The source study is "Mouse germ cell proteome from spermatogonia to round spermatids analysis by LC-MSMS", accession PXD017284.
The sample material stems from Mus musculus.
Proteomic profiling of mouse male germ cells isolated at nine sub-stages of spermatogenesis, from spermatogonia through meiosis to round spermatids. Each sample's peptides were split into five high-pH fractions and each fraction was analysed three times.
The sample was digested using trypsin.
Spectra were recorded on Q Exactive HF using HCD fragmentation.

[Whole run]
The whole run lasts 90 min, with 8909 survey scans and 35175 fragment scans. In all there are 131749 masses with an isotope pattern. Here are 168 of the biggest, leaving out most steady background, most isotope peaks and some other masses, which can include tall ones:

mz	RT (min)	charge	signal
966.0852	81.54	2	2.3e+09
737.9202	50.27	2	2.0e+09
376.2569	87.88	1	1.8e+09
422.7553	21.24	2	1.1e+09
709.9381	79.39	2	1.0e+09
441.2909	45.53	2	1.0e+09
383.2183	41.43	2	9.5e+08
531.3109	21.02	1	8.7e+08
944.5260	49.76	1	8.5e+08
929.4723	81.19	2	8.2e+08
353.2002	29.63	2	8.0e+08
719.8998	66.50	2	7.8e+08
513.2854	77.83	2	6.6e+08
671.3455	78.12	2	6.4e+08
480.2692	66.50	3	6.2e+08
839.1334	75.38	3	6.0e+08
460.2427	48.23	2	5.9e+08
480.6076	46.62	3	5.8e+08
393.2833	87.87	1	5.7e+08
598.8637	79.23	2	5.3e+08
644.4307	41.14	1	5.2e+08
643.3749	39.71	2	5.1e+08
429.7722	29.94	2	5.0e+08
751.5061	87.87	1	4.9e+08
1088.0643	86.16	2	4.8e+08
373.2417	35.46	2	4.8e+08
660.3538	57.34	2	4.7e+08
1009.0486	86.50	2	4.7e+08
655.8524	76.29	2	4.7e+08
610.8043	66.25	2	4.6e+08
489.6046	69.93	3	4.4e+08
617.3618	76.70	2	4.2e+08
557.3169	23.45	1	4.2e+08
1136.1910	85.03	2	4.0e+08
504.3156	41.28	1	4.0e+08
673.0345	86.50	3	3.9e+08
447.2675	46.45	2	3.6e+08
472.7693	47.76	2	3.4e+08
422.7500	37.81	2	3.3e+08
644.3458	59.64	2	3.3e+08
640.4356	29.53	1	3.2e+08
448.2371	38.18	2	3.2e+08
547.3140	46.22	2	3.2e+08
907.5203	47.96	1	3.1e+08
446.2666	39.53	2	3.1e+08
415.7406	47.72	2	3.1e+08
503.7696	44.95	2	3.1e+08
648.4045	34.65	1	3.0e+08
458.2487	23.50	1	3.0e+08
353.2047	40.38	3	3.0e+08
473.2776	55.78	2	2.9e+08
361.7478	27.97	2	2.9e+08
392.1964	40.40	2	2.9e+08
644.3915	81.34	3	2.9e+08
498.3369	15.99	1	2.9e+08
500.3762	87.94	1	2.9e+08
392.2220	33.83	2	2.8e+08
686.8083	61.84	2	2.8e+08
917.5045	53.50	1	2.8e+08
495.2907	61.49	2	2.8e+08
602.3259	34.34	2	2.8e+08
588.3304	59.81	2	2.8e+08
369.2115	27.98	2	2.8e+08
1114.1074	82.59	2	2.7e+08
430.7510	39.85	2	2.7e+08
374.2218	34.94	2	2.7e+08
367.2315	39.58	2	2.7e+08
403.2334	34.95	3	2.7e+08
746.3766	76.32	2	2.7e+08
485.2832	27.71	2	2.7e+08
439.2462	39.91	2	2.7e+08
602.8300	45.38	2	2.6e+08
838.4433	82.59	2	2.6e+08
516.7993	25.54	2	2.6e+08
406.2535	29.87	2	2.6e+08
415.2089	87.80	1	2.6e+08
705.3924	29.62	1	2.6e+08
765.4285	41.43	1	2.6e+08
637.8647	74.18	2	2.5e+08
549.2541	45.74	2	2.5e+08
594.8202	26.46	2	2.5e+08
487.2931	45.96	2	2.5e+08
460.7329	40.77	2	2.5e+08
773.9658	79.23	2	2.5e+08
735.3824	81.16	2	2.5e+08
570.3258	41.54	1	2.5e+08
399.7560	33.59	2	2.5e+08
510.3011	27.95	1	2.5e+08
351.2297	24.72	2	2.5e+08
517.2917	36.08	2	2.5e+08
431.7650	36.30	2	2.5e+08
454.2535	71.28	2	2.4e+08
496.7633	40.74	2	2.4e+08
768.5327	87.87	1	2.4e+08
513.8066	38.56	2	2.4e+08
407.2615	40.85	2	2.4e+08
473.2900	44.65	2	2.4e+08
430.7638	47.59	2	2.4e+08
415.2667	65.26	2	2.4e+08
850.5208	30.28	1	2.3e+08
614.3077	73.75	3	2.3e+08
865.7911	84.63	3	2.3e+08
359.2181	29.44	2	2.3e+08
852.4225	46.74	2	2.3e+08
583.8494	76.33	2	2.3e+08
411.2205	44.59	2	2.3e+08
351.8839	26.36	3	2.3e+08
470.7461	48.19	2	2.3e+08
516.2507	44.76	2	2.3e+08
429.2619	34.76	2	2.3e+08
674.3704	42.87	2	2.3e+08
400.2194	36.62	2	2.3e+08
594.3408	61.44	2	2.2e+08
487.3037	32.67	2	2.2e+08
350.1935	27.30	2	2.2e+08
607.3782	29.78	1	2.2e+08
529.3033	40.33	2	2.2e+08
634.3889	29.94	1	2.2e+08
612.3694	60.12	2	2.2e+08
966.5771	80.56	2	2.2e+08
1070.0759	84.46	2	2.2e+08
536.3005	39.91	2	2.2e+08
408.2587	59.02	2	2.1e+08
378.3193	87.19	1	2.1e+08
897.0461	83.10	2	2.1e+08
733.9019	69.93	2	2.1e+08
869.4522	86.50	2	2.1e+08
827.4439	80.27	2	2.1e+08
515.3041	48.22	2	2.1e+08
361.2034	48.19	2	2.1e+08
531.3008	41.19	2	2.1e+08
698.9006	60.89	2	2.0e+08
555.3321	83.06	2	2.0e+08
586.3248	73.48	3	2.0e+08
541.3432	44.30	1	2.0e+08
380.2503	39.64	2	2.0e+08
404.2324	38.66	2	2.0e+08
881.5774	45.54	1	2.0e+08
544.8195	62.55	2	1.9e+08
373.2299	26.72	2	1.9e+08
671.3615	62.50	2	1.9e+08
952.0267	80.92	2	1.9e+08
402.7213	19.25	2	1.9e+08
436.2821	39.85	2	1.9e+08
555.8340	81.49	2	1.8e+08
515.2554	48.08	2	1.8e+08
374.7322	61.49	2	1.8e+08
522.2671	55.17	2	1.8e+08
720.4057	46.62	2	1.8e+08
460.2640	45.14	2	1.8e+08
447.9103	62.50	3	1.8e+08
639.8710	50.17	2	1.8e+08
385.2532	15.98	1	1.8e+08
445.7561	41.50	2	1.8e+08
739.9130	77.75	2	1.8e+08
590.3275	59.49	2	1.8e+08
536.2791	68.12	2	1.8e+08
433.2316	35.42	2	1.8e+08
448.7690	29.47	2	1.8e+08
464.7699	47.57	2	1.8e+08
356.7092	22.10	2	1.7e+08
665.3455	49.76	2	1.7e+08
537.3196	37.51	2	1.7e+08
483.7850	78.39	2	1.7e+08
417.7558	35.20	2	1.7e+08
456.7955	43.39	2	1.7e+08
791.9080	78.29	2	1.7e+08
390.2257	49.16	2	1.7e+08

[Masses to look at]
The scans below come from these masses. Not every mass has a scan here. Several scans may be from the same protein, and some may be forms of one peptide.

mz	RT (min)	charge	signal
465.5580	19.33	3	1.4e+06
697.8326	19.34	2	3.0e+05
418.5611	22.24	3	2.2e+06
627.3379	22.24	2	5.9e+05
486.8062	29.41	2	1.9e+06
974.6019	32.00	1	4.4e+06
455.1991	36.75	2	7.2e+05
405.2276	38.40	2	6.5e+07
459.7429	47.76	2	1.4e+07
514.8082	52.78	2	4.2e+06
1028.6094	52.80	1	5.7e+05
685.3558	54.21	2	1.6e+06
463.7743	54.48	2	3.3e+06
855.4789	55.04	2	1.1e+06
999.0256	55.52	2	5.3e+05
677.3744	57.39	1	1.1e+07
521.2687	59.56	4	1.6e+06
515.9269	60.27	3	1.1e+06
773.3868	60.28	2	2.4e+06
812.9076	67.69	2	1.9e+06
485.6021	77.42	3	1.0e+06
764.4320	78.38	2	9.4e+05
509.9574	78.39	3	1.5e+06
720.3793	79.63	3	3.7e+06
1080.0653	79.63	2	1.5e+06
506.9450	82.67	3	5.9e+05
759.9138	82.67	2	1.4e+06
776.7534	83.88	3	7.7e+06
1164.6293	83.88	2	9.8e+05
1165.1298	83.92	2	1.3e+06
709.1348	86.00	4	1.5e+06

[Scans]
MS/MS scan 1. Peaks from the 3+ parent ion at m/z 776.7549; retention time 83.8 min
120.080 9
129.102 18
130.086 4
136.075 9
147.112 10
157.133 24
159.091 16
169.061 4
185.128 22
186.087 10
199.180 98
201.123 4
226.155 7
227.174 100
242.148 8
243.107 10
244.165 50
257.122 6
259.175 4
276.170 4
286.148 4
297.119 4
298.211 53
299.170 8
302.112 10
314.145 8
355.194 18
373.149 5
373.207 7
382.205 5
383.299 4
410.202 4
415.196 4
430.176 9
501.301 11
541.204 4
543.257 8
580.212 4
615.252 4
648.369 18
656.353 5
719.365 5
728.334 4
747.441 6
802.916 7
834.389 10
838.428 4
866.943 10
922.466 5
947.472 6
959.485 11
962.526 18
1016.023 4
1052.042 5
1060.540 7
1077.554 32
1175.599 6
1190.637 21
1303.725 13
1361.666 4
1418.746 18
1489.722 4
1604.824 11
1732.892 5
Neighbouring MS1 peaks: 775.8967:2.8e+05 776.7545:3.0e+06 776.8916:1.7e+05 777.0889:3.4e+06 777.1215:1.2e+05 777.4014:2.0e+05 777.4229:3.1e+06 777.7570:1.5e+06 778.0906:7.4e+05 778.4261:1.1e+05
Interpretation: LLALGQGAWDLIDSQVFKEPK
Chance of being right: 99%
Source protein: Negative elongation factor B (Nelfb, Q8C4Y3)
Assigned peaks:
227.174: b2
199.180: a2
298.211: b3
244.165: y2
1077.554: y9
157.133: int LA-CO
185.128: int LA
1190.637: y10
962.526: y8
648.369: y5
1418.746: y12
355.194: y3-H2O
129.102: y1-H2O
159.091: immonium W
1303.725: y11
959.485: y17++
1604.824: y13
501.301: y4
302.112: int WD
186.087: int GQ
243.107: int GQG
147.112: y1
866.943: y15++
120.080: immonium F
314.145: int GQGA
299.170: int LGQ
242.148: y4-H2O++
226.155: y2-H2O
802.916: y13++
373.207: y3
257.122: int QGA
747.441: y6
1732.892: y15
373.149: int AWD
922.466: y16-NH3++
276.170: int FK
415.196: int WDL
130.086: y1-NH3
838.428: y14++
1016.023: y18++

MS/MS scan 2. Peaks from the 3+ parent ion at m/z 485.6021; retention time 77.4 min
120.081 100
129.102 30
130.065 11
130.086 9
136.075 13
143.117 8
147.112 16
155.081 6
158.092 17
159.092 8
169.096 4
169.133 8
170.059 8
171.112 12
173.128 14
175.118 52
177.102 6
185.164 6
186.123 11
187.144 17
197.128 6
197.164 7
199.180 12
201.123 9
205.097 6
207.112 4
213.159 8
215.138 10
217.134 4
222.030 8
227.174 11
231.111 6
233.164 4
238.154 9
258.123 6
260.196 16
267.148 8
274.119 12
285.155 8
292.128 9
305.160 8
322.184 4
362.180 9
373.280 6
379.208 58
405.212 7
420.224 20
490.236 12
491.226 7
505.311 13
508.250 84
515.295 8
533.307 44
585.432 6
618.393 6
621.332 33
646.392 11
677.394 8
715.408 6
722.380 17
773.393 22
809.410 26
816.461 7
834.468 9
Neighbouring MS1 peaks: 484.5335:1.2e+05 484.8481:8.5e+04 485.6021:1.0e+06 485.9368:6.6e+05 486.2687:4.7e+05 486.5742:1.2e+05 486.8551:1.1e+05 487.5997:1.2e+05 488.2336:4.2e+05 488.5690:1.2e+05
Interpretation: KGSFLLSTLEGFR
Chance of being right: 99%
Source protein: Meiosis inhibitor protein 1 (Mei1, Q9D4I2)
Assigned peaks:
120.081: immonium F
508.250: y4
379.208: y3
175.118: y1
533.307: b5
621.332: y5
809.410: y7
420.224: b4
158.092: y1-NH3
187.144: int TL-CO
722.380: y6
173.128: int LS-CO
505.311: a5
199.180: int LL-CO
274.119: int GSF-H2O
490.236: y4-H2O
227.174: int LL
186.123: b2
646.392: b6
215.138: int TL
292.128: int GSF
834.468: b8
201.123: int LS
362.180: y3-NH3
515.295: b5-H2O
305.160: y2-NH3
405.212: y7++
491.226: y4-NH3
816.461: b8-H2O
715.408: b7-H2O
618.393: a6
205.097: int GF
177.102: int GF-CO
197.128: int TL-H2O
322.184: y2
169.096: b2-NH3

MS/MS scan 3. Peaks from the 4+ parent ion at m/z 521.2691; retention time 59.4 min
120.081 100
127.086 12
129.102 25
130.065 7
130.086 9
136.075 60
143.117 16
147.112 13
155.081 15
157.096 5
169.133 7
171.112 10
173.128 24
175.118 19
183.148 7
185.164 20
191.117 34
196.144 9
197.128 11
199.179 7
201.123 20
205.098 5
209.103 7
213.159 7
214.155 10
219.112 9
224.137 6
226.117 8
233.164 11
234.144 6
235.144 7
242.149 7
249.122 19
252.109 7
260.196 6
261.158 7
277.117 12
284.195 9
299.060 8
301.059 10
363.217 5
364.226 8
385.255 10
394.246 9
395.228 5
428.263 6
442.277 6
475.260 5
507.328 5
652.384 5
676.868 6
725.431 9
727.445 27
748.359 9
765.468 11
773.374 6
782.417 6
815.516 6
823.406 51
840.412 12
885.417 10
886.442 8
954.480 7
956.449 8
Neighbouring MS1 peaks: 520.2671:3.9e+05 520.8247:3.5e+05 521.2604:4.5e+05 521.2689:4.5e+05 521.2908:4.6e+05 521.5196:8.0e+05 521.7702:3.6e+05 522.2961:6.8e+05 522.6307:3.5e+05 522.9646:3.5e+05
Interpretation: QLIGLYTMAHNPNMTHLK
Chance of being right: 60%
Source protein: Protein zwilch homolog (Zwilch, Q8R060), if the peptide is right
Assigned peaks:
136.075: immonium Y
823.406: y7-NH3
129.102: y1-H2O
147.112: y1
214.155: a2
284.195: int LIG
130.086: y1-NH3
394.246: b4-H2O
242.149: b2
954.480: y8
260.196: y2
224.137: b2-H2O
507.328: b5-H2O
395.228: b4-NH3

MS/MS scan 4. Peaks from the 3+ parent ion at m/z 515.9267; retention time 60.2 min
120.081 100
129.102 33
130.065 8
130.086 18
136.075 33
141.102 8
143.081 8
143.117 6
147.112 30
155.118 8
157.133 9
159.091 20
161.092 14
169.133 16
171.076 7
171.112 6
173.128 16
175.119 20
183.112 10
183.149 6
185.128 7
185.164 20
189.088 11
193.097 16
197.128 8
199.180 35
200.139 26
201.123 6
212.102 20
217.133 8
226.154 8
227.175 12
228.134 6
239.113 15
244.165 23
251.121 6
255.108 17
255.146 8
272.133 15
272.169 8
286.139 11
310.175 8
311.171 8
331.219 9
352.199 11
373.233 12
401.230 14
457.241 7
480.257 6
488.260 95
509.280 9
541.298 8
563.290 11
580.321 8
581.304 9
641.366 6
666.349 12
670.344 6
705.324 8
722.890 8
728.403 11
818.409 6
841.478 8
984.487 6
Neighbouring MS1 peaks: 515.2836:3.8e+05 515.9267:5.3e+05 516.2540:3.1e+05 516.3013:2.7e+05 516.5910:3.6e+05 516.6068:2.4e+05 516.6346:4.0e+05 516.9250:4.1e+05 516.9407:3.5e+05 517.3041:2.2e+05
Interpretation: THIQTFLENMSPK
Chance of being right: 99%
Source protein: RNA helicase (Ddx43, D3Z6P9)
Assigned peaks:
120.081: immonium F
129.102: y1-H2O
147.112: y1
244.165: y2
130.086: y1-NH3
239.113: b2
563.290: b5-H2O
352.199: b3
581.304: b5
226.154: y2-H2O
705.324: y6
818.409: y7
480.257: b4

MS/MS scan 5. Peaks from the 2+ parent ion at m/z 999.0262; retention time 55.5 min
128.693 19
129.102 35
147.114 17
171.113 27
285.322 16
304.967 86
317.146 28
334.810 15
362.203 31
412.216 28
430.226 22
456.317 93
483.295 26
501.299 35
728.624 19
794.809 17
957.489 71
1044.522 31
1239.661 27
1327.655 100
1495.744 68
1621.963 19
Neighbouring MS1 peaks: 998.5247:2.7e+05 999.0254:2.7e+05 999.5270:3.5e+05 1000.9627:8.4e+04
Interpretation: KTLASPAPWSPANLEASGAK with an M+1 precursor
Chance of being right: 90%
Source protein: Protein FAM193B (Fam193b, Q3U2K0)
Assigned peaks:
1327.655: y13
957.489: y10
1495.744: y15
129.102: y1-H2O
501.299: b5
362.203: y4
1044.522: y11
483.295: b5-H2O
147.114: y1

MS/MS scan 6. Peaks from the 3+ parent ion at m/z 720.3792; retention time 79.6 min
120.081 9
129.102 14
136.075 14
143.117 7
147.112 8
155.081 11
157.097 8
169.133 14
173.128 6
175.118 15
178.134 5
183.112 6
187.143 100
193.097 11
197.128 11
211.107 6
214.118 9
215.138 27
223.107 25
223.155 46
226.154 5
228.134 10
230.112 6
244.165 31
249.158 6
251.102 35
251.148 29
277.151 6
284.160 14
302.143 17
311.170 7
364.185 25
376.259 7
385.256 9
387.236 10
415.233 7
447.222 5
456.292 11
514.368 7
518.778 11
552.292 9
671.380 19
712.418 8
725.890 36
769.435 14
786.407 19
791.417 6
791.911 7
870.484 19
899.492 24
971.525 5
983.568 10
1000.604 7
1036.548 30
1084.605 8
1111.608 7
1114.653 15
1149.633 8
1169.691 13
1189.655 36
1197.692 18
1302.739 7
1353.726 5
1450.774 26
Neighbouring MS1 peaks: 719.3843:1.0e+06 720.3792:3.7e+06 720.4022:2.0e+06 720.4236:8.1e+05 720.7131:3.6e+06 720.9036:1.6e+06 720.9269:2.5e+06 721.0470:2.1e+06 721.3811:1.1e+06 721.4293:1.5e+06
Interpretation: TLSYLMPGFIHLDSQPLAR
Chance of being right: 99%
Source protein: RNA helicase (Ddx43, D3Z6P9)
Assigned peaks:
187.143: a2
223.155: int IH-CO
725.890: y13++
251.102: int SY
1036.548: y9
251.148: int IH
215.138: b2
1450.774: y13
364.185: int LSY
223.107: int SY-CO
899.492: y8
671.380: y6
786.407: y7
175.118: y1
284.160: b3-H2O
136.075: immonium Y
155.081: int PG
197.128: b2-H2O
518.778: y9++
456.292: y4
120.081: immonium F
552.292: int PGFIH
1149.633: y10
415.233: int PGFI
791.417: y14++
249.158: int YL-CO
277.151: int YL
447.222: b4-H2O
1353.726: y12

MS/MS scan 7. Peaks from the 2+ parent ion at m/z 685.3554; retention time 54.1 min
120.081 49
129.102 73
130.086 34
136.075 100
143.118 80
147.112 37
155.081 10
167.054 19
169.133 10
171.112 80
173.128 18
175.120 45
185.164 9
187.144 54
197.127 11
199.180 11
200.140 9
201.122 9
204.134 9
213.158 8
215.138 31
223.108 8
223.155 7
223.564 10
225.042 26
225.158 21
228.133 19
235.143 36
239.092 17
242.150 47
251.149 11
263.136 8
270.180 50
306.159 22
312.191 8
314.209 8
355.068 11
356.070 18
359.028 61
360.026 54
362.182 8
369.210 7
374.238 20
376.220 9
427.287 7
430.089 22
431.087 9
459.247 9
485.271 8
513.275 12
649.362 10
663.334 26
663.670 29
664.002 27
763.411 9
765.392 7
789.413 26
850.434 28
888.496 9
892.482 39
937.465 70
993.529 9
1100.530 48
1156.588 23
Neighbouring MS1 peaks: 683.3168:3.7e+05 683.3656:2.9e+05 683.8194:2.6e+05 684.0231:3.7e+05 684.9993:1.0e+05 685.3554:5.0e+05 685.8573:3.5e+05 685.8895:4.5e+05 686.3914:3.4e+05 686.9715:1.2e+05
Interpretation: GLVYSSNFQNLK
Chance of being right: 99%
Source protein: 28S rRNA (cytosine-C(5))-methyltransferase (Nsun5, Q8K4F6)
Assigned peaks:
136.075: immonium Y
143.118: a2
171.112: b2
129.102: y1-H2O
937.465: y8
270.180: b3
120.081: immonium F
1100.530: y9
147.112: y1
130.086: y1-NH3
850.434: y7
374.238: y3
649.362: y5
763.411: y6
376.220: int LVY
485.271: y4-NH3

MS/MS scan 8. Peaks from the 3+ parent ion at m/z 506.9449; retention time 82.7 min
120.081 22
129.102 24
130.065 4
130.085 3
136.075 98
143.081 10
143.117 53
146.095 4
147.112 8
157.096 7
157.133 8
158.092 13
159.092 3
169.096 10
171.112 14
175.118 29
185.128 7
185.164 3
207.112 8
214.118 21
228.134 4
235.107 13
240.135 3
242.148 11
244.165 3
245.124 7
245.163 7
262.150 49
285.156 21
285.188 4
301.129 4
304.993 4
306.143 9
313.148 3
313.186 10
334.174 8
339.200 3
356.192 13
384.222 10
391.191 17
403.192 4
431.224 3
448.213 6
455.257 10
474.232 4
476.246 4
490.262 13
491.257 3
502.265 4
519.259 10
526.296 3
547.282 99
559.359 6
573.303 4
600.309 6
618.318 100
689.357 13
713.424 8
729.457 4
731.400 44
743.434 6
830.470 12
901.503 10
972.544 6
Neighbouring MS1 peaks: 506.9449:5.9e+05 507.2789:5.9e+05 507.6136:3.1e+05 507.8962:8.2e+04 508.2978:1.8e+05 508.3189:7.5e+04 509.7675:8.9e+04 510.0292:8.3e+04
Interpretation: GLYAAAAAVLAGVESR
Chance of being right: 99%
Source protein: 28S rRNA (cytosine-C(5))-methyltransferase (Nsun5, Q8K4F6)
Assigned peaks:
618.318: b7
547.282: b6
136.075: immonium Y
143.117: a2
262.150: y2
731.400: y7
175.118: y1
129.102: int GV-CO
285.156: int AAAA
214.118: int AAA
391.191: y3
171.112: b2
689.357: b8
490.262: y4
158.092: y1-NH3
235.107: int YA
830.470: y8
242.148: int AAV
143.081: int AA
313.186: int AAAV
901.503: b10
306.143: int YAA
157.133: int LA-CO
207.112: int YA-CO
334.174: b3
185.128: int LA
157.096: int GV
245.124: y2-NH3
972.544: b11
600.309: b7-H2O
228.134: int AGV
476.246: b5

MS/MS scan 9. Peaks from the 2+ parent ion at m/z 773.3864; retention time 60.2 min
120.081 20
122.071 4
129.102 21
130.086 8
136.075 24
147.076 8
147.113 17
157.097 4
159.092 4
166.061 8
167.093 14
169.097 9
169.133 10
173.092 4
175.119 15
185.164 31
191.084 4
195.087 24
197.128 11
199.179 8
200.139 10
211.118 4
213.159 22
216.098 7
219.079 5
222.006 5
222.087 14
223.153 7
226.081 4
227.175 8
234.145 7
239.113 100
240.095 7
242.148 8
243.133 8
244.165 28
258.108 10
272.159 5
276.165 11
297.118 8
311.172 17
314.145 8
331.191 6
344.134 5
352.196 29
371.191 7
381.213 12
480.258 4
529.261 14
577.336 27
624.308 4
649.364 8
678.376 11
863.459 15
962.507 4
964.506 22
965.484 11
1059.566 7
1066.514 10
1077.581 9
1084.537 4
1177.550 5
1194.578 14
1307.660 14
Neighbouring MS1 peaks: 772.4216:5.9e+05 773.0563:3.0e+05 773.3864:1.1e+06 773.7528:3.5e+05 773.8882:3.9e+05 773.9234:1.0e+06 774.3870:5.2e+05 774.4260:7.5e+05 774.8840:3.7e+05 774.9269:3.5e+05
Same neutral mass as scan 4, at another charge and at about the same time. The peaks in common include that scan's b2, b3, b4, y1 and y2.
Interpretation: THIQTFLENMSPK
Chance of being right: 99%
Source protein: RNA helicase (Ddx43, D3Z6P9)
Assigned peaks:
239.113: b2
352.196: b3
244.165: y2
129.102: y1-H2O
120.081: immonium F
147.113: y1
1307.660: y11
1194.578: y10
965.484: y8
1066.514: y9
130.086: y1-NH3
331.191: y3
1177.550: y10-NH3
480.258: b4
211.118: a2
1084.537: b9
Likely interfering peptide: VLEQLTGQTPVFSK, charge 2, m/z 773.93; its peaks: b2 213.159, y2 234.145, y3 381.213, y5 577.336, y6 678.376, y8 863.459, y9 964.506

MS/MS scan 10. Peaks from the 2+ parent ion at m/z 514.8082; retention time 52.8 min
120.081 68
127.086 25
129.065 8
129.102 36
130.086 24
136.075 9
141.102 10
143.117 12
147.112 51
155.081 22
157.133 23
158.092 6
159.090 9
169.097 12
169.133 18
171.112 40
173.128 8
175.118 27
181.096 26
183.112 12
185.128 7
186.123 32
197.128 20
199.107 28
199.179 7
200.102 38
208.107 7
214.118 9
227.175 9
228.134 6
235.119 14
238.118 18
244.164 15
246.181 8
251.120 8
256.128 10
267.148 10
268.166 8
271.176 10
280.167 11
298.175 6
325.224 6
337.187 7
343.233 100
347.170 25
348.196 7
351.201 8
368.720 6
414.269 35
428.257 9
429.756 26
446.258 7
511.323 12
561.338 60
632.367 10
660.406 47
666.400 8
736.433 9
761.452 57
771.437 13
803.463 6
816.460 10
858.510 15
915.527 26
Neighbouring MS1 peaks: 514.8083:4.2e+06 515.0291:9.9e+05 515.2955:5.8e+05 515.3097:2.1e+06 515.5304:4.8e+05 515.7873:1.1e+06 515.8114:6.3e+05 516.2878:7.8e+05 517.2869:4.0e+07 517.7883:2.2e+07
Interpretation: LGPTVFAPVK
Chance of being right: 99%
Source protein: Pleckstrin homology domain-containing family A member 8 (Plekha8, Q80W71)
Assigned peaks:
343.233: y3
120.081: immonium F
561.338: y5
761.452: y7
147.112: y1
660.406: y6
171.112: b2
129.102: y1-H2O
414.269: y4
199.107: int PT
181.096: int PT-H2O
429.756: y8++
915.527: y9
127.086: int GP-CO
130.086: y1-NH3
155.081: int GP
197.128: int PV
238.118: int GPT-H2O
169.133: int PV-CO
858.510: y8
169.097: int AP
143.117: a2
280.167: int PTV-H2O
141.102: int AP-CO
256.128: int GPT
268.166: b3
246.181: y2
351.201: b4-H2O
298.175: int PTV
325.224: y3-H2O

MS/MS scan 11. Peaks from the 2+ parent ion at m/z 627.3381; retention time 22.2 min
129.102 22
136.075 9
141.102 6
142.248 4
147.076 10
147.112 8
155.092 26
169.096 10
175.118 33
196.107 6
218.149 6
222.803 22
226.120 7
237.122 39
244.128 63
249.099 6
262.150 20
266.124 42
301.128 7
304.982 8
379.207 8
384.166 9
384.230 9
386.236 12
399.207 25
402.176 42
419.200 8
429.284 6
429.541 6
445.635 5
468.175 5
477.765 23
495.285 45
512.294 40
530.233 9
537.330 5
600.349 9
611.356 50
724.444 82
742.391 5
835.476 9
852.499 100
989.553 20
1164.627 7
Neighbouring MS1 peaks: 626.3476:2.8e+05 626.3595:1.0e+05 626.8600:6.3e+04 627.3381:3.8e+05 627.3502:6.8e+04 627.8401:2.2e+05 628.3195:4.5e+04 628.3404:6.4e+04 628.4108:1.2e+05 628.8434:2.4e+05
Interpretation: TYHQLVLHSR
Chance of being right: 99%
Source protein: Zinc finger protein 217 (Zfp217, Q3U0X6)
Assigned peaks:
852.499: y7
724.444: y6
611.356: y5
495.285: y8++
266.124: int HQ
402.176: b3
512.294: y4
237.122: a2
175.118: y1
399.207: y3
989.553: y8
262.150: y2
835.476: y7-NH3
384.166: b3-H2O
530.233: b4
136.075: immonium Y
379.207: int HQL
301.128: int YH
742.391: b6

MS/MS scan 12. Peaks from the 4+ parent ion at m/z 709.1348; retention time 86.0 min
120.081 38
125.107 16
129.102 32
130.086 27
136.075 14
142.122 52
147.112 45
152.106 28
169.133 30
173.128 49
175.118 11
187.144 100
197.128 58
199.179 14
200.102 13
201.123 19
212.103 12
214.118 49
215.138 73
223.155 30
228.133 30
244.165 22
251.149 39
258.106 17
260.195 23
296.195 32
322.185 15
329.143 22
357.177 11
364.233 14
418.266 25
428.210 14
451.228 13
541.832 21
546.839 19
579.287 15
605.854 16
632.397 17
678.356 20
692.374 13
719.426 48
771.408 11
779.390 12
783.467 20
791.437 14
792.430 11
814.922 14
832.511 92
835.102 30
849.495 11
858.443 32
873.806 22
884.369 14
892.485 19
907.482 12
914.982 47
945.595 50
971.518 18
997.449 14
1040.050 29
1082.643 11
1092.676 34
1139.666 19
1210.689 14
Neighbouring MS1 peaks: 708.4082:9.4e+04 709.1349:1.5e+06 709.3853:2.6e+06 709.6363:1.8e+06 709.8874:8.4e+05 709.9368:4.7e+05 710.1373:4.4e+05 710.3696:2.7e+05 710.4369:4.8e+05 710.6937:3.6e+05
Interpretation: LTVQEAIHILSSSEDAGHILSTLGTLK
Chance of being right: 99%
Source protein: Telomere length regulation protein TEL2 homolog (Telo2, Q9DC40)
Assigned peaks:
187.144: a2
832.511: y8
215.138: b2
197.128: b2-H2O
945.595: y9
719.426: y7
914.982: y18++
147.112: y1
251.149: int IH
858.443: y17++
129.102: y1-H2O
296.195: b3-H2O
223.155: int IH-CO
228.133: int VQ
1040.050: y20++
130.086: y1-NH3
418.266: y4
260.195: y2
873.806: y25+++
329.143: int QEA
541.832: y10++
1139.666: y11
892.485: b8
201.123: y4-NH3++
971.518: y19++
632.397: y6
258.106: int QE
605.854: y12++
322.185: int AIH
428.210: int VQEA
814.922: y16++
364.233: int IHI
451.228: int EAIH
907.482: y26+++
1082.643: y10
771.408: y15++
357.177: int VQE

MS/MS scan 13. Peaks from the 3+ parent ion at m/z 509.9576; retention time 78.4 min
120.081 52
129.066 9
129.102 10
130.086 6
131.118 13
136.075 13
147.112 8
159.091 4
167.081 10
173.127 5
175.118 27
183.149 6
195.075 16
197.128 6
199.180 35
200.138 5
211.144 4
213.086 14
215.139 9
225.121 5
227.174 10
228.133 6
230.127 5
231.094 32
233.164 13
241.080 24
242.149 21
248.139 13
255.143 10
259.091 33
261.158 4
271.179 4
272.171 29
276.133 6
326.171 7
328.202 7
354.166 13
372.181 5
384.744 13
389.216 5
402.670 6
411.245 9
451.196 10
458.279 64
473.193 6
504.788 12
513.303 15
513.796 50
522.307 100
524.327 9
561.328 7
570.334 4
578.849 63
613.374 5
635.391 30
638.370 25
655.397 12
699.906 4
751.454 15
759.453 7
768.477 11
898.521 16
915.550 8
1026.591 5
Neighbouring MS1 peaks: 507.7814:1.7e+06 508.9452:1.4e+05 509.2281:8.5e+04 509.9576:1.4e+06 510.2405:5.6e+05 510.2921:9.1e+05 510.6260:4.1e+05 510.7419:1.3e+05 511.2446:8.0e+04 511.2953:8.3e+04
Interpretation: EELLQFLNLRPR
Chance of being right: 99%
Source protein: Zinc finger protein 217 (Zfp217, Q3U0X6)
Assigned peaks:
522.307: y8++
458.279: y7++
578.849: y9++
120.081: immonium F
513.796: y8-NH3++
199.180: int LL-CO
259.091: b2
231.094: a2
635.391: y10++
272.171: y2
175.118: y1
638.370: y5-NH3
241.080: b2-H2O
242.149: int LQ
898.521: y7-NH3
751.454: y6-NH3
248.139: int QF-CO
233.164: int FL-CO
384.744: y6++
354.166: b3-H2O
655.397: y5
768.477: y6
255.143: y2-NH3
227.174: int LL
524.327: y4-NH3
411.245: y3-NH3
915.550: y7
328.202: y5++
276.133: int QF
228.133: int LN
389.216: int LQF
200.138: int LN-CO
261.158: int FL
271.179: y4++
570.334: y9-NH3++
699.906: y11++

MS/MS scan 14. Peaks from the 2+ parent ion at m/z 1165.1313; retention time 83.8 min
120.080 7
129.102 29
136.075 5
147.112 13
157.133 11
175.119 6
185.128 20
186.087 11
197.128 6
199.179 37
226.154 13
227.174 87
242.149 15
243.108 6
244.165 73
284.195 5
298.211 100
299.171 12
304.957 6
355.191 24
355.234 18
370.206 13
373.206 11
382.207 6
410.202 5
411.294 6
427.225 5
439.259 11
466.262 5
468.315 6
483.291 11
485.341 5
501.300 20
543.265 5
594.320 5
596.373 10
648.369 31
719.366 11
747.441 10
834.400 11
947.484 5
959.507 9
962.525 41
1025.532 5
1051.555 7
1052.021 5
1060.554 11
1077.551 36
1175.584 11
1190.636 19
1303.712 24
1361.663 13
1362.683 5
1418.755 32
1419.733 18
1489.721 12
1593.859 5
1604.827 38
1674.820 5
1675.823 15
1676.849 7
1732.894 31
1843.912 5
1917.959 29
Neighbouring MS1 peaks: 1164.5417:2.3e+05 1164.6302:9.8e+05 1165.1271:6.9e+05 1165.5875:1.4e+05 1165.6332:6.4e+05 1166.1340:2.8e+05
Interpretation: LLALGQGAWDLIDSQVFKEPK with an M+1 precursor
Chance of being right: 99%
Source protein: Negative elongation factor B (Nelfb, Q8C4Y3)
Assigned peaks:
298.211: b3
227.174: b2
244.165: y2
962.525: y8
1604.827: y13
199.179: a2
1077.551: y9
1418.755: y12
648.369: y5
1732.894: y15
1917.959: y17
129.102: y1-H2O
1303.712: y11
185.128: int LA
501.300: y4
1190.636: y10
355.234: int LALG
242.149: int ALG
147.112: y1
226.154: y2-H2O
370.206: int ALGQ
299.171: int LGQ
157.133: int LA-CO
186.087: int GQ
483.291: y4-H2O
373.206: y3
747.441: y6
596.373: b6
120.080: immonium F
243.108: int GQG
411.294: b4
468.315: b5
1025.532: b10
1843.912: y16-NH3

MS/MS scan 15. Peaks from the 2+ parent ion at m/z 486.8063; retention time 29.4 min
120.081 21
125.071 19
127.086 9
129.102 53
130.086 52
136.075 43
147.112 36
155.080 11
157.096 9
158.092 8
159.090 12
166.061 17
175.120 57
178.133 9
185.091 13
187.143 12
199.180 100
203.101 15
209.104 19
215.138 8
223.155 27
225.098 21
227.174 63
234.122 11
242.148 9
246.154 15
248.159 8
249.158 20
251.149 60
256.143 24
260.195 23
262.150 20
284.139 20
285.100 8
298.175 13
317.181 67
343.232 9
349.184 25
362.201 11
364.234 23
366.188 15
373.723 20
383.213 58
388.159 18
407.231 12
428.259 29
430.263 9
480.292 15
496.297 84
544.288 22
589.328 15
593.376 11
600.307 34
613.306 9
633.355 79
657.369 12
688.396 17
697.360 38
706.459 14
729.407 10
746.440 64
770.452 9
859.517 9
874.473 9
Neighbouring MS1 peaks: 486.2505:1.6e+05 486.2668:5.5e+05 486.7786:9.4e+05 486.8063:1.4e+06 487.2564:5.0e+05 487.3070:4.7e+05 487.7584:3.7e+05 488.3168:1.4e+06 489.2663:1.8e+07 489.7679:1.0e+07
Interpretation: LLLHLHAR
Chance of being right: 99%
Source protein: Negative elongation factor B (Nelfb, Q8C4Y3)
Assigned peaks:
199.180: a2
496.297: y4
633.355: y5
317.181: y5++
746.440: y6
227.174: b2
251.149: int LH
383.213: y3
175.120: y1
223.155: int LH-CO
364.234: b6++
373.723: y6++
209.104: int HA
246.154: y2
366.188: y3-NH3
729.407: y6-NH3
430.263: y7++
859.517: y7
158.092: y1-NH3

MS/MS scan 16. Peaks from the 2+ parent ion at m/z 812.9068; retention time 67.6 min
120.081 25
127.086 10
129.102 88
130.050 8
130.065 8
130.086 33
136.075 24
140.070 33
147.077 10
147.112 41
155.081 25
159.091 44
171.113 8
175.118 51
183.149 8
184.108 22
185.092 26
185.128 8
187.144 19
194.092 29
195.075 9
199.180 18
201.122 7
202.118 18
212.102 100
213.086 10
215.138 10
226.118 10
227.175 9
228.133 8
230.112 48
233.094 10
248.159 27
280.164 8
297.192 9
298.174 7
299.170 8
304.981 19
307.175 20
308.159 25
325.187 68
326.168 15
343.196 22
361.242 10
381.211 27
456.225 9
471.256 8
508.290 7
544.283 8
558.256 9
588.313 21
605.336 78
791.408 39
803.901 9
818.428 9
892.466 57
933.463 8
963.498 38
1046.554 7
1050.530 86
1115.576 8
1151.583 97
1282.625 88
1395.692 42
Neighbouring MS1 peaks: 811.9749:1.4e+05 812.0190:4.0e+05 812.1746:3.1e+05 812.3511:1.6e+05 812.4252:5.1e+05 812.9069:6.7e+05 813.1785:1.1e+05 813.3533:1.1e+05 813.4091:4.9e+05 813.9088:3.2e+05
Interpretation: QTIMTSATWPYAVR
Chance of being right: 99%
Source protein: RNA helicase (Ddx43, D3Z6P9)
Assigned peaks:
212.102: b2-H2O
1151.583: y10
1282.625: y11
1050.530: y9
605.336: y5
325.187: b3-H2O
892.466: y7
175.118: y1
230.112: b2
159.091: immonium W
1395.692: y12
791.408: y6
963.498: y8
136.075: immonium Y
343.196: b3
588.313: y5-NH3
187.144: int TI-CO
202.118: a2
326.168: b3-NH3
213.086: b2-NH3
215.138: int TI
233.094: int MT
456.225: b4-H2O
803.901: precursor-H2O++
558.256: b5-NH3
171.113: int AV
508.290: y4

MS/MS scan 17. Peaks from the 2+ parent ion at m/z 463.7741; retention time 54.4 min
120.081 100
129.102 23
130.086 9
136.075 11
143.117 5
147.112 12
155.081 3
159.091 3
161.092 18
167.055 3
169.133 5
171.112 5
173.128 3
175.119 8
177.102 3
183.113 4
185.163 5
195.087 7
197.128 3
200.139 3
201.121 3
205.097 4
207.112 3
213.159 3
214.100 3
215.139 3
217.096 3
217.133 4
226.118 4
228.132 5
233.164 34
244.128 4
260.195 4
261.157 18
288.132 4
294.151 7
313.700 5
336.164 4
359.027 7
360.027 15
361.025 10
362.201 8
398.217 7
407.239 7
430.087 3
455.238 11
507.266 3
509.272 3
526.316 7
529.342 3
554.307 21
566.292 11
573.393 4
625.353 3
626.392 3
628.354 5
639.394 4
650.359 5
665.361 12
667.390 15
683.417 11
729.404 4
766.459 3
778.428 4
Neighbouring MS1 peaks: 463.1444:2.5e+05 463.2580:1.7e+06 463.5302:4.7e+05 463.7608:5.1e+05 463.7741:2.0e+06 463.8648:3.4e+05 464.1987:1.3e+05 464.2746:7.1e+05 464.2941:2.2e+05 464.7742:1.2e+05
Interpretation: FLHGVIVAA
Chance of being right: 98%
Source protein: Proteasome subunit beta type-5 (Psmb5, O55234)
Assigned peaks:
120.081: immonium F
233.164: a2
554.307: b5
261.157: b2
161.092: y2
667.390: b6
455.238: b4
398.217: b3
407.239: int LHGV
195.087: int HG
171.112: int VA
185.163: int VI-CO
143.117: int VA-CO
639.394: a6
766.459: b7
213.159: int VI

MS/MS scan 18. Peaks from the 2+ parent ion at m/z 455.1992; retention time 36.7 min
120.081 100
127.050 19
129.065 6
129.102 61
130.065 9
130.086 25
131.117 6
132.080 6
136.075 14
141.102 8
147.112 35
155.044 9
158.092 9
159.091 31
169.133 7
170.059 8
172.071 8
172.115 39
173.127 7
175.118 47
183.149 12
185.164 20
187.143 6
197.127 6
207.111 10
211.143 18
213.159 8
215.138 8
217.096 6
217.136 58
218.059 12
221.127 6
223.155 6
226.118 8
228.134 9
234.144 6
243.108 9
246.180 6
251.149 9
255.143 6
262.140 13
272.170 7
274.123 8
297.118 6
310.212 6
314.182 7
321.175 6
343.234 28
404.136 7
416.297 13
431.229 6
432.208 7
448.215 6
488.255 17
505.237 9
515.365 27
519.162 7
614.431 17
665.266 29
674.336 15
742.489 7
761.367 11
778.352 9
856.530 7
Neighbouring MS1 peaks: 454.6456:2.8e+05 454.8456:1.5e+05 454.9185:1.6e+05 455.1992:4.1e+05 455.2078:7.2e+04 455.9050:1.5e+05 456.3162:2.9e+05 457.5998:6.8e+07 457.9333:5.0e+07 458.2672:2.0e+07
Interpretation: MIC[Carbamidomethyl]GWDK
Chance of being right: 99%
Source protein: Proteasome subunit beta type-5 (Psmb5, O55234) (or a close relative)
Assigned peaks:
129.102: y1-H2O
217.136: a2
147.112: y1
159.091: immonium W
665.266: y5
130.086: y1-NH3
262.140: y2
505.237: y4
778.352: y6
519.162: int C[Carbamidomethyl]GWD
404.136: int C[Carbamidomethyl]GW
448.215: y3

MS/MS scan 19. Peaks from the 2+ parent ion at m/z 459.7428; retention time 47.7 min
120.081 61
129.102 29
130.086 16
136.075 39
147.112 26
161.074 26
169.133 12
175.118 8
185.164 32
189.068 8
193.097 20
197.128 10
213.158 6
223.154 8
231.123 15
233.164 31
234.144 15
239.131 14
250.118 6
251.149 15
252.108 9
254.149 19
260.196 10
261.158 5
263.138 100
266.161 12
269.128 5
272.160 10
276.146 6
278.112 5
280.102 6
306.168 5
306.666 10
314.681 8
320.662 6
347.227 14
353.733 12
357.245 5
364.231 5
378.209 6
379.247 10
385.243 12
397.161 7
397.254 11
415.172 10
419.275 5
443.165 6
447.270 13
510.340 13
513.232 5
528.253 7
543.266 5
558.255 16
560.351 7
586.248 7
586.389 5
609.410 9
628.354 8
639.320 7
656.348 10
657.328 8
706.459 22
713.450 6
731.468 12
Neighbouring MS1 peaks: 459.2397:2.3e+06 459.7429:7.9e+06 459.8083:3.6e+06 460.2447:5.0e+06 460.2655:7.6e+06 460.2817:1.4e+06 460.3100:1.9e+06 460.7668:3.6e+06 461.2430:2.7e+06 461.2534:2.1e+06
Interpretation: KHNYLPF
Chance of being right: 75%
Source protein: Ubiquitin carboxyl-terminal hydrolase isozyme L5 (Uchl5, Q9WUP7), if the peptide is right
Assigned peaks:
263.138: y2
120.081: immonium F
136.075: immonium Y
266.161: b2
656.348: b5
415.172: int HNY
628.354: a5
528.253: int HNYL
639.320: b5-NH3
543.266: b4

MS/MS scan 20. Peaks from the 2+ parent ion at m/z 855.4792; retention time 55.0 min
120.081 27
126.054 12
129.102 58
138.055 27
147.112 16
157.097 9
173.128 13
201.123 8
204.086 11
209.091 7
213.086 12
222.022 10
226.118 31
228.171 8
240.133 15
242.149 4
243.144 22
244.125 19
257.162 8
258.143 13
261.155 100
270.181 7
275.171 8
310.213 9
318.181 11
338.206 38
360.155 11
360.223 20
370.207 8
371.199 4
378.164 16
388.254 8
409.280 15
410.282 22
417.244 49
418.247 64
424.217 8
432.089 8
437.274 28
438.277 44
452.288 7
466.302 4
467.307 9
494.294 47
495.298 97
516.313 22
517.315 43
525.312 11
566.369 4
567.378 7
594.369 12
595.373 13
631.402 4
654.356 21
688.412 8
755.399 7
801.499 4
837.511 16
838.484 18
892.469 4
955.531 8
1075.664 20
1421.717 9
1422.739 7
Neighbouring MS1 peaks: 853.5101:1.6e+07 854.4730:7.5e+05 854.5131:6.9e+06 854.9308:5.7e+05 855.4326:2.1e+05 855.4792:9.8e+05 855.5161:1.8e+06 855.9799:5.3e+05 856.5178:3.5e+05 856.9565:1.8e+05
Interpretation: [Acetyl]-STFEKPQIIVHIQK
Chance of being right: 90%
Source protein: Dynein axonemal assembly factor 10 (Dnaaf10, Q8BGF3)
Assigned peaks:
129.102: y1-H2O
120.081: immonium F
1075.664: y9
378.164: b3
147.112: y1
258.143: y2-NH3
213.086: b2-H2O
360.155: b3-H2O
525.312: y4
388.254: y3
275.171: y2
257.162: y2-H2O

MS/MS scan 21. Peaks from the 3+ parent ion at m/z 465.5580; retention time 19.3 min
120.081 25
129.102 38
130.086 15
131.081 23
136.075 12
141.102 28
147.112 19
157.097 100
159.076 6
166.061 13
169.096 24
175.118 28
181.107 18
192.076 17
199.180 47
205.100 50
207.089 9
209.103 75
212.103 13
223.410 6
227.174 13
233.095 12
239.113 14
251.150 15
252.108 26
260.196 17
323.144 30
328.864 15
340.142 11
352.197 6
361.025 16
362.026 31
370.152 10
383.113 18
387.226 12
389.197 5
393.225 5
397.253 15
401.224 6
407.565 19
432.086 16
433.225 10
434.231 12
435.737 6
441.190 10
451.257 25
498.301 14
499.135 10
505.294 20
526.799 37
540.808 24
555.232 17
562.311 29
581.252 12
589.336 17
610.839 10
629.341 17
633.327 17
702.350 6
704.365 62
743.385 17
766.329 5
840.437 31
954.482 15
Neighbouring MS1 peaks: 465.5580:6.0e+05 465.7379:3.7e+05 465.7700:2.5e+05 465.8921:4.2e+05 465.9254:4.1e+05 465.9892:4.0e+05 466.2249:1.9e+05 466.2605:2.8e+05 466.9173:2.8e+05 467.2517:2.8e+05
Interpretation: TMAHNPNMTHLK
Chance of being right: 99%
Source protein: Protein zwilch homolog (Zwilch, Q8R060)
Assigned peaks:
205.100: a2
129.102: y1-H2O
840.437: y7
147.112: y1
260.196: y2
629.341: y5
555.232: b5
743.385: y6
397.253: y3
130.086: y1-NH3
954.482: y8
498.301: y4
233.095: b2
441.190: b4
766.329: b7

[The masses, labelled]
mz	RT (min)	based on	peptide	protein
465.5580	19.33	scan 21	TMAHNPNMTHLK	Zwilch
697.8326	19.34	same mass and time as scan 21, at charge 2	TMAHNPNMTHLK	Zwilch
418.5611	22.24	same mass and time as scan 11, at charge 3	TYHQLVLHSR	Zfp217
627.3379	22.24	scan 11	TYHQLVLHSR	Zfp217
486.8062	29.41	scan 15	LLLHLHAR	Nelfb
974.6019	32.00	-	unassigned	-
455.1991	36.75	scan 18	MIC[Carbamidomethyl]GWDK	Psmb5 (or a close relative)
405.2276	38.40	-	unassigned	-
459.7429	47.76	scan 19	KHNYLPF (uncertain)	Uchl5, if the peptide is right
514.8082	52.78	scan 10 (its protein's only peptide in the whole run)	LGPTVFAPVK	Plekha8 (rests on one peptide)
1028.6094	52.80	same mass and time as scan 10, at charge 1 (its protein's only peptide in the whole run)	LGPTVFAPVK	Plekha8 (rests on one peptide)
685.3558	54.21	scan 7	GLVYSSNFQNLK	Nsun5
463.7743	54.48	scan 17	FLHGVIVAA	Psmb5
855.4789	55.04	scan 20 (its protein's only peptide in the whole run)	[Acetyl]-STFEKPQIIVHIQK	Dnaaf10 (rests on one peptide)
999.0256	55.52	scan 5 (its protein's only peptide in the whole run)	KTLASPAPWSPANLEASGAK with an M+1 precursor	Fam193b (rests on one peptide)
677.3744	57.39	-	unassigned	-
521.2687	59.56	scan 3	QLIGLYTMAHNPNMTHLK (uncertain)	Zwilch, if the peptide is right
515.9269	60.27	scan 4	THIQTFLENMSPK	Ddx43
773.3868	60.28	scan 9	THIQTFLENMSPK	Ddx43
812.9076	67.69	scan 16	QTIMTSATWPYAVR	Ddx43
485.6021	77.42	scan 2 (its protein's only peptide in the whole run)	KGSFLLSTLEGFR	Mei1 (rests on one peptide)
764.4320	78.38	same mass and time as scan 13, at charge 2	EELLQFLNLRPR	Zfp217
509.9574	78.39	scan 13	EELLQFLNLRPR	Zfp217
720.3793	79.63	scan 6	TLSYLMPGFIHLDSQPLAR	Ddx43
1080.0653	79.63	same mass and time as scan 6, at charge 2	TLSYLMPGFIHLDSQPLAR	Ddx43
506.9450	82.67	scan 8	GLYAAAAAVLAGVESR	Nsun5
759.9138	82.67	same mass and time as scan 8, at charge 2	GLYAAAAAVLAGVESR	Nsun5
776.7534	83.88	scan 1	LLALGQGAWDLIDSQVFKEPK	Nelfb
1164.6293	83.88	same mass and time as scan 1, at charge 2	LLALGQGAWDLIDSQVFKEPK	Nelfb
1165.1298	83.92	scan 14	LLALGQGAWDLIDSQVFKEPK with an M+1 precursor	Nelfb
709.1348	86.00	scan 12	LTVQEAIHILSSSEDAGHILSTLGTLK	Telo2

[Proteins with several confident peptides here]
- Scans 1, 14 and 15: 2 peptides of Negative elongation factor B (Nelfb, Q8C4Y3). These scans cover residues 344-364 and 507-514 of its 580 residues.
- Scans 4, 6, 9 and 16: 3 peptides of RNA helicase (Ddx43, D3Z6P9). These scans cover residues 291-309, 420-433 and 473-485 of its 646 residues.
- Scans 7 and 8: 2 peptides of 28S rRNA (cytosine-C(5))-methyltransferase (Nsun5, Q8K4F6). These scans cover residues 2-17 and 23-34 of its 465 residues.
- Scans 11 and 13: 2 peptides of Zinc finger protein 217 (Zfp217, Q3U0X6). These scans cover residues 255-266 and 394-403 of its 1041 residues.
- Scans 17 and 18: 2 peptides of Proteasome subunit beta type-5 (Psmb5, O55234). These scans cover residues 67-75 and 159-165 of its 264 residues. 1 of the peptides could also come from a close relative.